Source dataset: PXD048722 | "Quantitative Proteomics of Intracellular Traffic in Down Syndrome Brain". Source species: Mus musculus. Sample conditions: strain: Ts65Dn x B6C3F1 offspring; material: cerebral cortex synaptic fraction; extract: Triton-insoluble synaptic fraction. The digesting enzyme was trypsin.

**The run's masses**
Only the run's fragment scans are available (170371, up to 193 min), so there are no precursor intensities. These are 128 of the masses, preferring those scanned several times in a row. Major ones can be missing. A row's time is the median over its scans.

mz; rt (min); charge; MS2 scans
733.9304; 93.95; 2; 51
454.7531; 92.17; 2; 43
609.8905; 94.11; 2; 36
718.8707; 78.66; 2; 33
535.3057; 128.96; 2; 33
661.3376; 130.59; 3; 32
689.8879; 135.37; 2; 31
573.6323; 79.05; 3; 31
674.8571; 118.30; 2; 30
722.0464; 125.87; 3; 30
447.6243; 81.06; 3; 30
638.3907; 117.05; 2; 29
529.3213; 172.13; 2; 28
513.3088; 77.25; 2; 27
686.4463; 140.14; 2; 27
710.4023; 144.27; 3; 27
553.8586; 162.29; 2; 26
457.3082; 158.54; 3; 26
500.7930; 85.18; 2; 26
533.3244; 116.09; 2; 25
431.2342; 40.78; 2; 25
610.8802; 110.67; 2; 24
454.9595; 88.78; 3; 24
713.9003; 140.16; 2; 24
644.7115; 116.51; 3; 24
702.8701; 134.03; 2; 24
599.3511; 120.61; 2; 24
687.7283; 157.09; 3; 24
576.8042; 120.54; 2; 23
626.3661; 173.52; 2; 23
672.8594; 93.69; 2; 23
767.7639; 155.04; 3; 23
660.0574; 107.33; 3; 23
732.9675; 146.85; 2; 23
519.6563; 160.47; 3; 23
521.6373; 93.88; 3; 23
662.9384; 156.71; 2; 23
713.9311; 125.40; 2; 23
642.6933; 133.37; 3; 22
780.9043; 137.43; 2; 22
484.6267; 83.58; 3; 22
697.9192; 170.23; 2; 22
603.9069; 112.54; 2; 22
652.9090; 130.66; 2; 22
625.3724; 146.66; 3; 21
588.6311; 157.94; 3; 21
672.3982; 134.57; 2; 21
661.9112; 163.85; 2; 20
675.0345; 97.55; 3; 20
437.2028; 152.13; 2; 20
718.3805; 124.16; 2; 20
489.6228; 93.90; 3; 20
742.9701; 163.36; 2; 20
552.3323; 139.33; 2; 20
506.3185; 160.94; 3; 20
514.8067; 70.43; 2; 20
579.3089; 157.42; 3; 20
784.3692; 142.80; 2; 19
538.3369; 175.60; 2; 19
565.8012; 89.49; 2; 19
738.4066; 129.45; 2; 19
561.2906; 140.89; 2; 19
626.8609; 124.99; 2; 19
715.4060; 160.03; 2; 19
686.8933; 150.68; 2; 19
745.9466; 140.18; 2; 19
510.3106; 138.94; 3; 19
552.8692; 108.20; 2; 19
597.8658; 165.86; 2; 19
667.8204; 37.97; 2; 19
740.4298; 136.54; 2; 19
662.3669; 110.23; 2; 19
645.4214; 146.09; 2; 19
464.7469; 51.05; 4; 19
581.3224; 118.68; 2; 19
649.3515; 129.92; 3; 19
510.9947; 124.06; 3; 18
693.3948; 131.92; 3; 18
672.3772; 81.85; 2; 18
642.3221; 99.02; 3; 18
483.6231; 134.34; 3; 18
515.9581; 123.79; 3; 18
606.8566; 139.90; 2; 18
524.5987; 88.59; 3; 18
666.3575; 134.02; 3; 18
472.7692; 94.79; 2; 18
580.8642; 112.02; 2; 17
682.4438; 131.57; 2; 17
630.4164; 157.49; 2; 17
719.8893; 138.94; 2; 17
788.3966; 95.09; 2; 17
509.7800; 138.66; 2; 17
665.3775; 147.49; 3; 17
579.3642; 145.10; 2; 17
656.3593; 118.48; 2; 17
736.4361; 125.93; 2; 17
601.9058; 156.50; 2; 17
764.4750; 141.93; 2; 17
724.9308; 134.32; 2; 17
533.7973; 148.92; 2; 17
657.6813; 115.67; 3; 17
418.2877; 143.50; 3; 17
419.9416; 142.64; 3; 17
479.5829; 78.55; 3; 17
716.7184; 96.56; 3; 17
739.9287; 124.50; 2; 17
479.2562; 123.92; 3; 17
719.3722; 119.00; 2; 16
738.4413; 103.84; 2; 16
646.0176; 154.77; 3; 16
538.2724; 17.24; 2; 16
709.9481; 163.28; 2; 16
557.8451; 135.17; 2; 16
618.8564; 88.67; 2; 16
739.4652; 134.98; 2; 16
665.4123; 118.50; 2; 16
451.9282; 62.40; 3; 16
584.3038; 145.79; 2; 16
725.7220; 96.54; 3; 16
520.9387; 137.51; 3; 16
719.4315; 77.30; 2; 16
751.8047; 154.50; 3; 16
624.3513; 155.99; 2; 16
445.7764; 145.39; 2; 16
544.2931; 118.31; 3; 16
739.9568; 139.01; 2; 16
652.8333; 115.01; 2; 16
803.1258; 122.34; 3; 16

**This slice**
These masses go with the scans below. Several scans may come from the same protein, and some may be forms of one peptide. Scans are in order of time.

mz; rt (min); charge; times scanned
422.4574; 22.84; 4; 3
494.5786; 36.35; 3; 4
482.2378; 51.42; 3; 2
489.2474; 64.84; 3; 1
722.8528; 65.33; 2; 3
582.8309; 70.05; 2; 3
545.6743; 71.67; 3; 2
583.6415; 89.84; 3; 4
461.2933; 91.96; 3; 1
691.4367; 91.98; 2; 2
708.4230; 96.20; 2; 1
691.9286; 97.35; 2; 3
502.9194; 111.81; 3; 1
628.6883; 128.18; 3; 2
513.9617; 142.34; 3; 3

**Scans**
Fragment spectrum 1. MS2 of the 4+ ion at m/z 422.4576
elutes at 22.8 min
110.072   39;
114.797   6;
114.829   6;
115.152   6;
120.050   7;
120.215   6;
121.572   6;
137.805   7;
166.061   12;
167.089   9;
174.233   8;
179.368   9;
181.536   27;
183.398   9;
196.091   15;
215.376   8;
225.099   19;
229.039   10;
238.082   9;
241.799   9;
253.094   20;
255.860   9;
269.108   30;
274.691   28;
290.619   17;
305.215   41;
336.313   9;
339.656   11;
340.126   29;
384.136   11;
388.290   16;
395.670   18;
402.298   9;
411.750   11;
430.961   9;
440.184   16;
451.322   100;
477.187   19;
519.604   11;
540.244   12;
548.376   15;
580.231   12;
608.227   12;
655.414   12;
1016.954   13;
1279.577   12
Peak labels: y_1 = 451.322 | y_2 = 548.376 | y_2^2+ = 274.691 | b_2 = 269.108 | b_3 = 384.136 | b_5 = 608.227 | b_7-H2O^2+ = 395.670 | a_5 = 580.231 | int(HDS) = 340.126 | int(HDSH) = 477.187 | imm(H) = 110.072 | whole tag = 305.215
Peptide call: MHDSHLSSDEPK[TMTpro]
Confidence in the match: 0.75
Alternative assignments: another sequence or form, 0.25
From: Excitatory amino acid transporter 2 (Slc1a2, P43006), if the peptide is right

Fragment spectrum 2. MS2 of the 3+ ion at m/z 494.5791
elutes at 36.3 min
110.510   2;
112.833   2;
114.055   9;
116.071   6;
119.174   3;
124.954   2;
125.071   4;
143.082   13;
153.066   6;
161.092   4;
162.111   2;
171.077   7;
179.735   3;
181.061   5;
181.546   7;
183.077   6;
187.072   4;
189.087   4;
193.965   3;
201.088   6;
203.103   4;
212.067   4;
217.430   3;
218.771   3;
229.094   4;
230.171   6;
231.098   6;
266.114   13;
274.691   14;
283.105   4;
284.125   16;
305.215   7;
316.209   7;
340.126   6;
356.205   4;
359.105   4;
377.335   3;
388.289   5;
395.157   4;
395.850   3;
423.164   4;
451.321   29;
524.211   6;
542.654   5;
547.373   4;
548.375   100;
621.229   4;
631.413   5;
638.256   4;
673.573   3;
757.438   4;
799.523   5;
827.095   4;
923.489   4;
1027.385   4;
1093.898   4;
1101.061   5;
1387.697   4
Peak labels: y_1 = 451.321 | y_2 = 548.375 | y_2^2+ = 274.691 | y_5 = 923.489 | b_1 = 114.055 | b_2 = 201.088 | y_3-CH4SO = 631.413 | b_2-H2O = 183.077 | b_3-H2O = 284.125 | int(ST-CO) = 161.092 | int(ST-H2O) = 171.077 | int(EG) = 187.072 | int(ST) = 189.087 | int(TE-CO) = 203.103 | int(NN) = 229.094 | int(TE) = 231.098 | whole tag = 305.215
Peptide call: [Acetyl]-ASTEGANNM[Oxidation]PK[TMTpro]
Confidence in the match: 0.99
From: Excitatory amino acid transporter 2 (Slc1a2, P43006)

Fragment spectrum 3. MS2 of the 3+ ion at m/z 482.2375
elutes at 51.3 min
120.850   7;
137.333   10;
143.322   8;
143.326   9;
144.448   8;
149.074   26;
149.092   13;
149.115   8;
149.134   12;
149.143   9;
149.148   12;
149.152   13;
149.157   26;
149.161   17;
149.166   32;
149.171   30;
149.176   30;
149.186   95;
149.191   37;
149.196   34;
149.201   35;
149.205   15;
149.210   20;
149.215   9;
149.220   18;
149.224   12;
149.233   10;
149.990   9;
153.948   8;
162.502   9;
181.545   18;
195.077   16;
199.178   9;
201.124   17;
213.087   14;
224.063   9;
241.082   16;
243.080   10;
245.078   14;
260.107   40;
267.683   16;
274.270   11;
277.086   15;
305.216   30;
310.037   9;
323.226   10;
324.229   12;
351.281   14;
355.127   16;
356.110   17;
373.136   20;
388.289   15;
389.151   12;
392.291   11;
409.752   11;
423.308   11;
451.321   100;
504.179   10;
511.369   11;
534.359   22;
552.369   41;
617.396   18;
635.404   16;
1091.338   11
Peak labels: y_1 = 451.321 | y_2 = 552.369 | b_2 = 260.107 | b_3 = 389.151 | b_4 = 504.179 | y_2-H2O = 534.359 | y_2-H2O^2+ = 267.683 | y_3-CH4SO = 635.404 | b_2-NH3 = 243.080 | int(QED-H2O) = 355.127 | int(QED) = 373.136 | whole tag = 305.216
Peptide call: MQEDIEM[Oxidation]TK[TMTpro]
Confidence in the match: 0.99
From: Excitatory amino acid transporter 2 (Slc1a2, P43006)

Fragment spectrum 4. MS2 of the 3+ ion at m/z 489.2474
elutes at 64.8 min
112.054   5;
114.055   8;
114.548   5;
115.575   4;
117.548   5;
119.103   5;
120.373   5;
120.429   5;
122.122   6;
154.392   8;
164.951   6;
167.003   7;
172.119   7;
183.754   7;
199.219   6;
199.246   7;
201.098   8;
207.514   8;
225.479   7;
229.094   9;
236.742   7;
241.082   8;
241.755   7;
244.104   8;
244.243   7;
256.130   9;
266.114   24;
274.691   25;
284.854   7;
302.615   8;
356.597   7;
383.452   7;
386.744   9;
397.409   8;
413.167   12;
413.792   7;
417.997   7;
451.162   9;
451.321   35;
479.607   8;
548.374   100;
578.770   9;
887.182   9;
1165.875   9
Relative to scan 2, the neutral mass is about 16.00 Da lighter. Recurring here: that scan's b_1, y_1, y_2 and y_2^2+.
Peak labels: y_1 = 451.321 | y_2 = 548.374 | y_2^2+ = 274.691 | b_1 = 114.055 | b_4-H2O = 413.167
Peptide call: [Acetyl]-ASTEGANNMPK[TMTpro]
Confidence in the match: 0.90
From: Excitatory amino acid transporter 2 (Slc1a2, P43006)

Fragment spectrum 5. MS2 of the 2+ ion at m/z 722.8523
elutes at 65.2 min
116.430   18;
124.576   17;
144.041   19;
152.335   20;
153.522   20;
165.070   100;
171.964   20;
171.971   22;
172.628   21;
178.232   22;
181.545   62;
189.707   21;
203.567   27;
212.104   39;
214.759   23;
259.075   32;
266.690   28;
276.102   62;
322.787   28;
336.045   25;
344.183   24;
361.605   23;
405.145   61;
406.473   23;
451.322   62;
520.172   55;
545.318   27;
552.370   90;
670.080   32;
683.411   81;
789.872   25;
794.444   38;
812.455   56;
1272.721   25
Peak labels: y_1 = 451.322 | y_2 = 552.370 | y_3 = 683.411 | y_4 = 812.455 | b_2 = 276.102 | b_3 = 405.145 | b_4 = 520.172 | y_4-H2O = 794.444 | b_2-CH4SO = 212.104 | b_2-NH3 = 259.075
Peptide call: M[Oxidation]QEDIEMTK[TMTpro]
Confidence in the match: 0.99
From: Excitatory amino acid transporter 2 (Slc1a2, P43006)

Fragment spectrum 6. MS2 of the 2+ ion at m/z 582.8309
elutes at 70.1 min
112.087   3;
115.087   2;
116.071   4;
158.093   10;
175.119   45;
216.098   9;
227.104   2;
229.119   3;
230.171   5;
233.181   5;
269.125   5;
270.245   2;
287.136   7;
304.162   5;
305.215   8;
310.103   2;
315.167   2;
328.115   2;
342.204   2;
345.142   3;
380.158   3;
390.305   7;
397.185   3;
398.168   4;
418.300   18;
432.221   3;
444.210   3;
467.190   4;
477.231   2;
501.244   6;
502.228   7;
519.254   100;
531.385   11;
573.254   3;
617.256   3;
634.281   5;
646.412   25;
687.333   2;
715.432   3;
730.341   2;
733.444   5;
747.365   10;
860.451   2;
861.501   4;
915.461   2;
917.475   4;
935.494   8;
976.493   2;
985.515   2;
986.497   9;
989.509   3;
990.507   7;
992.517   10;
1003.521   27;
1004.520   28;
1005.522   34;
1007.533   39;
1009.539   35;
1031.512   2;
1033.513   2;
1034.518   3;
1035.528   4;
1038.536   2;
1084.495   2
Peak labels: y_1 = 175.119 | y_2 = 304.162 | y_3 = 432.221 | y_4 = 519.254 | y_5 = 634.281 | y_6 = 747.365 | b_1 = 418.300 | b_2 = 531.385 | b_3 = 646.412 | b_4 = 733.444 | b_5 = 861.501 | y_1-NH3 = 158.093 | y_2-NH3 = 287.136 | y_4-H2O = 501.244 | y_4-NH3 = 502.228 | y_5-NH3 = 617.256 | y_6-NH3 = 730.341 | b_4-H2O = 715.432 | a_1 = 390.305 | int(SQ) = 216.098 | int(LD) = 229.119 | int(SQE) = 345.142 | int(LDSQ) = 444.210 | imm(R-NH3) = 112.087 | whole tag = 305.215
Peptide call: [TMTpro]-ILDSQER
Confidence in the match: 0.99
From: Regulator of G-protein signaling 6 (Rgs6, Q9Z2H2) (or a close relative)

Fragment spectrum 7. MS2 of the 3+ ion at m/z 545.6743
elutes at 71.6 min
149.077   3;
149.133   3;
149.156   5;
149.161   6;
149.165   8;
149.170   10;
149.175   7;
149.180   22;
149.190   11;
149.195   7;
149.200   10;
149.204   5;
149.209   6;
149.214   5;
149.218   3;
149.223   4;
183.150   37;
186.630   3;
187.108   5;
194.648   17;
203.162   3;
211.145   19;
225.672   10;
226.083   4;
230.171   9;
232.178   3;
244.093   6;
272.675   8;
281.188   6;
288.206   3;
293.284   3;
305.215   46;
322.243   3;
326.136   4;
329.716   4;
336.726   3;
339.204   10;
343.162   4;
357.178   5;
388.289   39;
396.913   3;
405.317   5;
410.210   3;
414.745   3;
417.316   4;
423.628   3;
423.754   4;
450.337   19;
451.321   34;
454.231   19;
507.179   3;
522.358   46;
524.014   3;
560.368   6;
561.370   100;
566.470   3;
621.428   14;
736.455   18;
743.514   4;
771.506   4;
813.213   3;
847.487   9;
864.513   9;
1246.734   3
Peak labels: y_1 = 451.321 | y_2 = 522.358 | y_3 = 621.428 | y_4 = 736.455 | y_5 = 864.513 | b_2 = 561.370 | b_2^2+ = 281.188 | b_3^2+ = 329.716 | b_4 = 771.506 | y_5-NH3 = 847.487 | y_5-H2O^2+ = 423.754 | b_2-NH3^2+ = 272.675 | a_1 = 405.317 | a_4 = 743.514 | int(QPL) = 339.204 | int(QDV) = 343.162 | int(LQD) = 357.178 | int(PLQD) = 454.231 | whole tag = 305.215
Peptide call: K[TMTpro]QPLQDVAK[TMTpro]
Confidence in the match: 0.95
From: Regulator of G-protein signaling 6 (Rgs6, Q9Z2H2)

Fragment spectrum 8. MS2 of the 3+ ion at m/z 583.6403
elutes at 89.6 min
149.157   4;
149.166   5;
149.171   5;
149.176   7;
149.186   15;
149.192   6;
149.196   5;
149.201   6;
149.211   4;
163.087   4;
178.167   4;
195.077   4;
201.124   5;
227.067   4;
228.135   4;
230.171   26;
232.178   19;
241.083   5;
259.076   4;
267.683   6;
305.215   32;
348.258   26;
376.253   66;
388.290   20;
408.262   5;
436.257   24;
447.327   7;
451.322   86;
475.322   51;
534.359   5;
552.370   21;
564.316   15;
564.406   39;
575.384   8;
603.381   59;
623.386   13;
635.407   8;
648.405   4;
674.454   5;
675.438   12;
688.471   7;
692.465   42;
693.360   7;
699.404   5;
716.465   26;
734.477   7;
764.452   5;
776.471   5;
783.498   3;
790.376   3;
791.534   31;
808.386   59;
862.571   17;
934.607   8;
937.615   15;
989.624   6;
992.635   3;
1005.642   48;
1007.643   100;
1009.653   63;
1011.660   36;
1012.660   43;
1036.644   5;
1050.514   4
Against scan 3, the neutral mass is about 304.21 Da heavier. The peaks in common include scan 3's y_1 and y_2. Moved by the same mass: that scan's b_2 to 564.316, b_3 to 693.360, b_4 to 808.386.
Peak labels: y_1 = 451.322 | y_2 = 552.370 | y_3 = 699.404 | b_1 = 436.257 | b_2 = 564.316 | b_3 = 693.360 | b_4 = 808.386 | b_6 = 1050.514 | y_2-H2O = 534.359 | y_2-H2O^2+ = 267.683 | y_3-CH4SO = 635.407 | y_4-CH4SO = 764.452 | b_4-H2O = 790.376 | a_1 = 408.262 | whole tag = 305.215
Peptide call: [TMTpro]-MQEDIEM[Oxidation]TK[TMTpro]
Confidence in the match: 0.99
From: Excitatory amino acid transporter 2 (Slc1a2, P43006)

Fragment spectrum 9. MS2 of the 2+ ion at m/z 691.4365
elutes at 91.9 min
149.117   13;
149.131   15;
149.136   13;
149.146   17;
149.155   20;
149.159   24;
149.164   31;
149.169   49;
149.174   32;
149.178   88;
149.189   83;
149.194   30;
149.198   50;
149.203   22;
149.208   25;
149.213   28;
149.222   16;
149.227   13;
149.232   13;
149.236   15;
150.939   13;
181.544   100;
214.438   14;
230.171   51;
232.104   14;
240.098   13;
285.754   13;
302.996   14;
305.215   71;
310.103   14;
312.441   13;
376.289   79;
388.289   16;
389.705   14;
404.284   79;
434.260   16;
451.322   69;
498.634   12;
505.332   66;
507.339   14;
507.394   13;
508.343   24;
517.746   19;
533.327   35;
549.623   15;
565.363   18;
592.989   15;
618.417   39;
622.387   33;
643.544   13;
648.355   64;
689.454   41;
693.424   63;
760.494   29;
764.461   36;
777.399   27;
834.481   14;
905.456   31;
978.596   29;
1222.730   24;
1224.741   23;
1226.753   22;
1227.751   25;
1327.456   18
Peak labels: y_1 = 451.322 | y_2 = 508.343 | y_3 = 622.387 | y_4 = 693.424 | y_5 = 764.461 | y_7 = 978.596 | b_1 = 404.284 | b_2 = 505.332 | b_3 = 618.417 | b_4 = 689.454 | b_5 = 760.494 | a_1 = 376.289 | whole tag = 305.215
Peptide call: [TMTpro]-VTLAANGK[TMTpro]
Confidence in the match: 0.99
From: Excitatory amino acid transporter 2 (Slc1a2, P43006)

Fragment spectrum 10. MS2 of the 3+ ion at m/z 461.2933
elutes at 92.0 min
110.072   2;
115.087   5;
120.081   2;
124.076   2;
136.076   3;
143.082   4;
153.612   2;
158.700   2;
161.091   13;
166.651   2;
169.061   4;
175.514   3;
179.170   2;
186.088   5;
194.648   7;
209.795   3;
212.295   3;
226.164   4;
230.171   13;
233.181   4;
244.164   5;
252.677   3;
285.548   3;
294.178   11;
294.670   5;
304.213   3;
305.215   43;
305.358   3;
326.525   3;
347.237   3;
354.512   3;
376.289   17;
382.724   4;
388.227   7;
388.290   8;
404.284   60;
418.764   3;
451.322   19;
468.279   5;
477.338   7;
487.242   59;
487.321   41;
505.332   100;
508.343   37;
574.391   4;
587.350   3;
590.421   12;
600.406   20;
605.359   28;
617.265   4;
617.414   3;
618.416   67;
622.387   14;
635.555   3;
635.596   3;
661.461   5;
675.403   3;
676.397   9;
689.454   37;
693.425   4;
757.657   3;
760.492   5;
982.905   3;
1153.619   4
Same neutral mass as scan 9, at another charge and at about the same time. Recurring here: that scan's b_2, b_3, b_4, b_5, y_1, y_2, y_3 and y_4.
Peak labels: y_1 = 451.322 | y_1^2+ = 226.164 | y_2 = 508.343 | y_3 = 622.387 | y_4 = 693.425 | b_1 = 404.284 | b_2 = 505.332 | b_3 = 618.416 | b_4 = 689.454 | b_5 = 760.492 | y_3-NH3 = 605.359 | y_4-NH3 = 676.397 | b_2-H2O = 487.321 | b_3-H2O = 600.406 | a_1 = 376.289 | a_2 = 477.338 | a_3 = 590.421 | a_4 = 661.461 | int(AA-CO) = 115.087 | int(AA) = 143.082 | int(AN) = 186.088 | whole tag = 305.215
Peptide call: [TMTpro]-VTLAANGK[TMTpro]
Confidence in the match: 0.99
From: Excitatory amino acid transporter 2 (Slc1a2, P43006)

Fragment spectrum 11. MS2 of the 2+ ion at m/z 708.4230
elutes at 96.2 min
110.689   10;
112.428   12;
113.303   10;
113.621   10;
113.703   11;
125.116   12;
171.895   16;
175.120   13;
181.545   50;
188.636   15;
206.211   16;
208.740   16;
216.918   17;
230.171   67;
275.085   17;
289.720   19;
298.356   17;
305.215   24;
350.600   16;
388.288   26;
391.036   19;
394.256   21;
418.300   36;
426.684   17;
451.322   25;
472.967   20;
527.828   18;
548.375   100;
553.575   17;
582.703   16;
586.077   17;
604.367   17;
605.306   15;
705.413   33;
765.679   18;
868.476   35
Peak labels: y_1 = 451.322 | y_2 = 548.375 | b_1 = 418.300 | b_3 = 604.367 | b_4 = 705.413 | b_5 = 868.476 | whole tag = 305.215
Peptide call: [TMTpro]-LGETYPK[TMTpro]
Confidence in the match: 0.98
From: Aminopeptidase B (Rnpep, Q8VCT3)

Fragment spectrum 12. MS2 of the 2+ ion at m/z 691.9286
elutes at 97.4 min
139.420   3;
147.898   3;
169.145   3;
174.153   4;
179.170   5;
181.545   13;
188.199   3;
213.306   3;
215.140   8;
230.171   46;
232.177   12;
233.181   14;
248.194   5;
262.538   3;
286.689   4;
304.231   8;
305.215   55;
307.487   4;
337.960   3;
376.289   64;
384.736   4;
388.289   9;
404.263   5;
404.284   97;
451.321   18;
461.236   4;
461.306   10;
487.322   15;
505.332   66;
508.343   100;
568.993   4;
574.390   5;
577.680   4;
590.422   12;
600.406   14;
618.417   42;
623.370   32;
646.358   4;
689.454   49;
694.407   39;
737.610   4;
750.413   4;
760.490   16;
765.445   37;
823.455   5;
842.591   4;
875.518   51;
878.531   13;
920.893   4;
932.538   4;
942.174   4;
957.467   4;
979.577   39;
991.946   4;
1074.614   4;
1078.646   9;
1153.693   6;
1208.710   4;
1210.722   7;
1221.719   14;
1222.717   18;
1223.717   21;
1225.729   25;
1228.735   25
Compared with scan 9, the neutral mass is about 0.98 Da heavier. The peaks in common include that scan's b_1, b_2, b_3, b_4, b_5, y_1 and y_2. Moved by the same mass: that scan's y_3 to 623.370, y_4 to 694.407, y_5 to 765.445, y_7 to 979.577.
Peak labels: y_1 = 451.321 | y_2 = 508.343 | y_3 = 623.370 | y_4 = 694.407 | y_5 = 765.445 | y_6 = 878.531 | y_7 = 979.577 | b_1 = 404.284 | b_2 = 505.332 | b_3 = 618.417 | b_4 = 689.454 | b_5 = 760.490 | b_6 = 875.518 | b_7 = 932.538 | b_2-H2O = 487.322 | b_3-H2O = 600.406 | a_1 = 376.289 | a_3 = 590.422 | int(TL) = 215.140 | whole tag = 305.215
Peptide call: [TMTpro]-VTLAAN[Deamidated]GK[TMTpro]
Confidence in the match: 0.99
From: Excitatory amino acid transporter 2 (Slc1a2, P43006)

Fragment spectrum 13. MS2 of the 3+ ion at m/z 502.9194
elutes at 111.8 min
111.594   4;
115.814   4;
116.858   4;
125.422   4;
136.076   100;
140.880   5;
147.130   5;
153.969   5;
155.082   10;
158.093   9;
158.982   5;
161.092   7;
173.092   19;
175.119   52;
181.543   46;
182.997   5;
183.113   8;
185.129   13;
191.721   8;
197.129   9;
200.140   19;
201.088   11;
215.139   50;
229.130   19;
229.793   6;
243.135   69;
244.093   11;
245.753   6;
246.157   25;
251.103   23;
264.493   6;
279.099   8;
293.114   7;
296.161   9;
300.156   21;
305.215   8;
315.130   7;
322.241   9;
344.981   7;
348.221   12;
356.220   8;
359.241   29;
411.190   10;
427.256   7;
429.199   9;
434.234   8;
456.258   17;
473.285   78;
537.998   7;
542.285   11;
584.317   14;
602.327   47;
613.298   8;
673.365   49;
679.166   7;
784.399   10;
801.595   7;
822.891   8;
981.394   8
Peak labels: y_1 = 175.119 | y_2 = 246.157 | y_3 = 359.241 | y_4 = 473.285 | y_5 = 602.327 | y_6 = 673.365 | b_2 = 243.135 | b_3 = 356.220 | b_4 = 427.256 | b_5 = 542.285 | y_1-NH3 = 158.093 | y_2-NH3 = 229.130 | y_4-NH3 = 456.258 | y_5-H2O = 584.317 | y_7-H2O = 784.399 | a_2 = 215.139 | int(EA-CO) = 173.092 | int(LA) = 185.129 | int(EA) = 201.088 | int(EN) = 244.093 | int(DY-CO) = 251.103 | int(DY) = 279.099 | int(YE) = 293.114 | int(LAD) = 300.156 | int(AEN) = 315.130 | int(ELAD) = 429.199 | imm(Y) = 136.076
Peptide call: LELADYEAENLAR
Confidence in the match: 0.99
From: Regulator of G-protein signaling 6 (Rgs6, Q9Z2H2)

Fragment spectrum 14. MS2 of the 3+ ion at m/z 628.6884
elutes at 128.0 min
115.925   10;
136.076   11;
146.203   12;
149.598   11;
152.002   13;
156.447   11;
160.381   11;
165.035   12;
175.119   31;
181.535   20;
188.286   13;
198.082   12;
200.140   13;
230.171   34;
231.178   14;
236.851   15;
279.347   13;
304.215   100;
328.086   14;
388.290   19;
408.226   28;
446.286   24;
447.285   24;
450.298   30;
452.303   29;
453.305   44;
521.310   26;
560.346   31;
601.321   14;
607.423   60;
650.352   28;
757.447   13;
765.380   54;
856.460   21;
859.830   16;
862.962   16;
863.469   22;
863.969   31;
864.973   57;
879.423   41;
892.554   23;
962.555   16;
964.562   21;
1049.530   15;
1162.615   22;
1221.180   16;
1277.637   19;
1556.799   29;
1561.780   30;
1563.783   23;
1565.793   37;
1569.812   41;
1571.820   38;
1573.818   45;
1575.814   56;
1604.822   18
Peak labels: y_1 = 175.119 | y_2 = 607.423 | y_2^2+ = 304.215 | y_5 = 892.554 | y_7^2+ = 560.346 | b_1 = 408.226 | b_2 = 521.310 | b_3 = 650.352 | b_4 = 765.380 | b_5 = 879.423 | b_7 = 1049.530 | b_8 = 1162.615 | b_9 = 1277.637
Peptide call: [TMTpro]-CLEDNLGIDK[TMTpro]R
Confidence in the match: 0.99
From: Excitatory amino acid transporter 2 (Slc1a2, P43006)

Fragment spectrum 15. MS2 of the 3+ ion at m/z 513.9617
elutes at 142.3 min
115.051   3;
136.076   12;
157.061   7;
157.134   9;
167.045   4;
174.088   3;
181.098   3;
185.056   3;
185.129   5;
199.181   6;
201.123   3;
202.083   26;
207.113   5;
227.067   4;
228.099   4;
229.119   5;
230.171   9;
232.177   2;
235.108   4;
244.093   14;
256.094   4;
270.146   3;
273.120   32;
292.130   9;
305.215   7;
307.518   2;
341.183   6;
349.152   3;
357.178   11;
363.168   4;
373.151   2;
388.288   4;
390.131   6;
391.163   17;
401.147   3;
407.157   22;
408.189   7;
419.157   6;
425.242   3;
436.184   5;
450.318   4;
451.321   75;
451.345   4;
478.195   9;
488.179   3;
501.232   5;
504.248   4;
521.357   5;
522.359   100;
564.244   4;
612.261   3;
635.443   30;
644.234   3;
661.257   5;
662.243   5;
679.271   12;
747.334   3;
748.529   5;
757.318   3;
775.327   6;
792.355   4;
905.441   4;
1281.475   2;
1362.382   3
Peak labels: y_1 = 451.321 | y_2 = 522.359 | y_3 = 635.443 | y_4 = 748.529 | b_2 = 202.083 | b_3 = 273.120 | b_4 = 436.184 | b_5 = 564.244 | b_6 = 679.271 | b_7 = 792.355 | b_8 = 905.441 | b_2-NH3 = 185.056 | b_3-NH3 = 256.094 | b_4-NH3 = 419.157 | b_6-H2O = 661.257 | b_6-NH3 = 662.243 | b_7-NH3 = 775.327 | a_2 = 174.088 | a_4 = 408.189 | int(LA-CO) = 157.134 | int(LA) = 185.129 | int(DL-CO) = 201.123 | int(AY-CO) = 207.113 | int(DL) = 229.119 | int(AY) = 235.108 | int(QD) = 244.093 | int(YQ) = 292.130 | int(NAY) = 349.152 | int(QDL) = 357.178 | int(AYQ) = 363.168 | int(YQD) = 407.157 | int(AYQD) = 478.195 | imm(Y) = 136.076 | whole tag = 305.215
Peptide call: SNAYQDLLLAK[TMTpro]
Confidence in the match: 0.99
From: Regulator of G-protein signaling 6 (Rgs6, Q9Z2H2)

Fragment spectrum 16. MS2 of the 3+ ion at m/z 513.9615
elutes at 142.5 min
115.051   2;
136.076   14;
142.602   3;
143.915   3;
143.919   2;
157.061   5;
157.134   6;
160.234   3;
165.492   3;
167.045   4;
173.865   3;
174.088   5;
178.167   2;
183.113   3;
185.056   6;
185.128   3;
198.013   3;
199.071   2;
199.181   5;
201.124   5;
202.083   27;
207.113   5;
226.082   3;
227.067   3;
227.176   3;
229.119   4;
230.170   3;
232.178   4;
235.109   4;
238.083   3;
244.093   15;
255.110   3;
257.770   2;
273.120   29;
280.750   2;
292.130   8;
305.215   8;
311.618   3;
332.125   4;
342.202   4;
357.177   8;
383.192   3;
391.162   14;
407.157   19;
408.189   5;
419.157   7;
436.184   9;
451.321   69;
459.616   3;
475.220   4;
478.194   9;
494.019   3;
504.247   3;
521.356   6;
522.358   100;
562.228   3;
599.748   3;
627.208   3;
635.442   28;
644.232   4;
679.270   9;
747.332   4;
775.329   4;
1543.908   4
The same precursor as scan 15 and at about the same time. Recurring here: that scan's b_2, b_3, b_4, b_6, y_1, y_2 and y_3.
Peak labels: y_1 = 451.321 | y_2 = 522.358 | y_3 = 635.442 | b_2 = 202.083 | b_3 = 273.120 | b_4 = 436.184 | b_6 = 679.270 | b_2-NH3 = 185.056 | b_3-H2O = 255.110 | b_4-NH3 = 419.157 | b_7-NH3 = 775.329 | a_2 = 174.088 | a_4 = 408.189 | int(LA-CO) = 157.134 | int(LA) = 185.128 | int(LL-CO) = 199.181 | int(DL-CO) = 201.124 | int(AY-CO) = 207.113 | int(LL) = 227.176 | int(DL) = 229.119 | int(AY) = 235.109 | int(QD) = 244.093 | int(YQ) = 292.130 | int(DLL) = 342.202 | int(QDL) = 357.177 | int(YQD) = 407.157 | int(AYQD) = 478.194 | imm(Y) = 136.076 | whole tag = 305.215
Peptide call: SNAYQDLLLAK[TMTpro]
Confidence in the match: 0.99
From: Regulator of G-protein signaling 6 (Rgs6, Q9Z2H2)

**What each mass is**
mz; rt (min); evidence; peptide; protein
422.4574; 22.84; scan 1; MHDSHLSSDEPK[TMTpro] (uncertain); Slc1a2, if the peptide is right
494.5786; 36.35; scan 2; [Acetyl]-ASTEGANNM[Oxidation]PK[TMTpro]; Slc1a2
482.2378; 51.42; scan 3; MQEDIEM[Oxidation]TK[TMTpro]; Slc1a2
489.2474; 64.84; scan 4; [Acetyl]-ASTEGANNMPK[TMTpro]; Slc1a2
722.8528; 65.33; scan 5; M[Oxidation]QEDIEMTK[TMTpro]; Slc1a2
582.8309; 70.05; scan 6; [TMTpro]-ILDSQER; Rgs6 (or a close relative)
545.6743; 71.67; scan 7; K[TMTpro]QPLQDVAK[TMTpro]; Rgs6
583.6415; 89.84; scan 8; [TMTpro]-MQEDIEM[Oxidation]TK[TMTpro]; Slc1a2
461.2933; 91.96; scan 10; [TMTpro]-VTLAANGK[TMTpro]; Slc1a2
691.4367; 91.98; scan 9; [TMTpro]-VTLAANGK[TMTpro]; Slc1a2
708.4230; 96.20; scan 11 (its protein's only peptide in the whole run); [TMTpro]-LGETYPK[TMTpro]; Rnpep (rests on one peptide)
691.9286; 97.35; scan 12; [TMTpro]-VTLAAN[Deamidated]GK[TMTpro]; Slc1a2
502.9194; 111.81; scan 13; LELADYEAENLAR; Rgs6
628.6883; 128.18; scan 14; [TMTpro]-CLEDNLGIDK[TMTpro]R; Slc1a2
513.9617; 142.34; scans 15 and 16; SNAYQDLLLAK[TMTpro]; Rgs6

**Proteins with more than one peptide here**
- Scans 2, 3, 4, 5, 8, 9, 10, 12 and 14: 4 peptides of Excitatory amino acid transporter 2 (Slc1a2, P43006). These scans cover residues 2-12, 373-383, 509-517 and 550-557 of its 572 residues. Scan 1 may belong here too.
- Scans 6, 7, 13, 15 and 16: 4 peptides of Regulator of G-protein signaling 6 (Rgs6, Q9Z2H2). These scans cover residues 146-158, 191-197, 374-382 and 444-454 of its 472 residues. 1 of the peptides could also come from a close relative.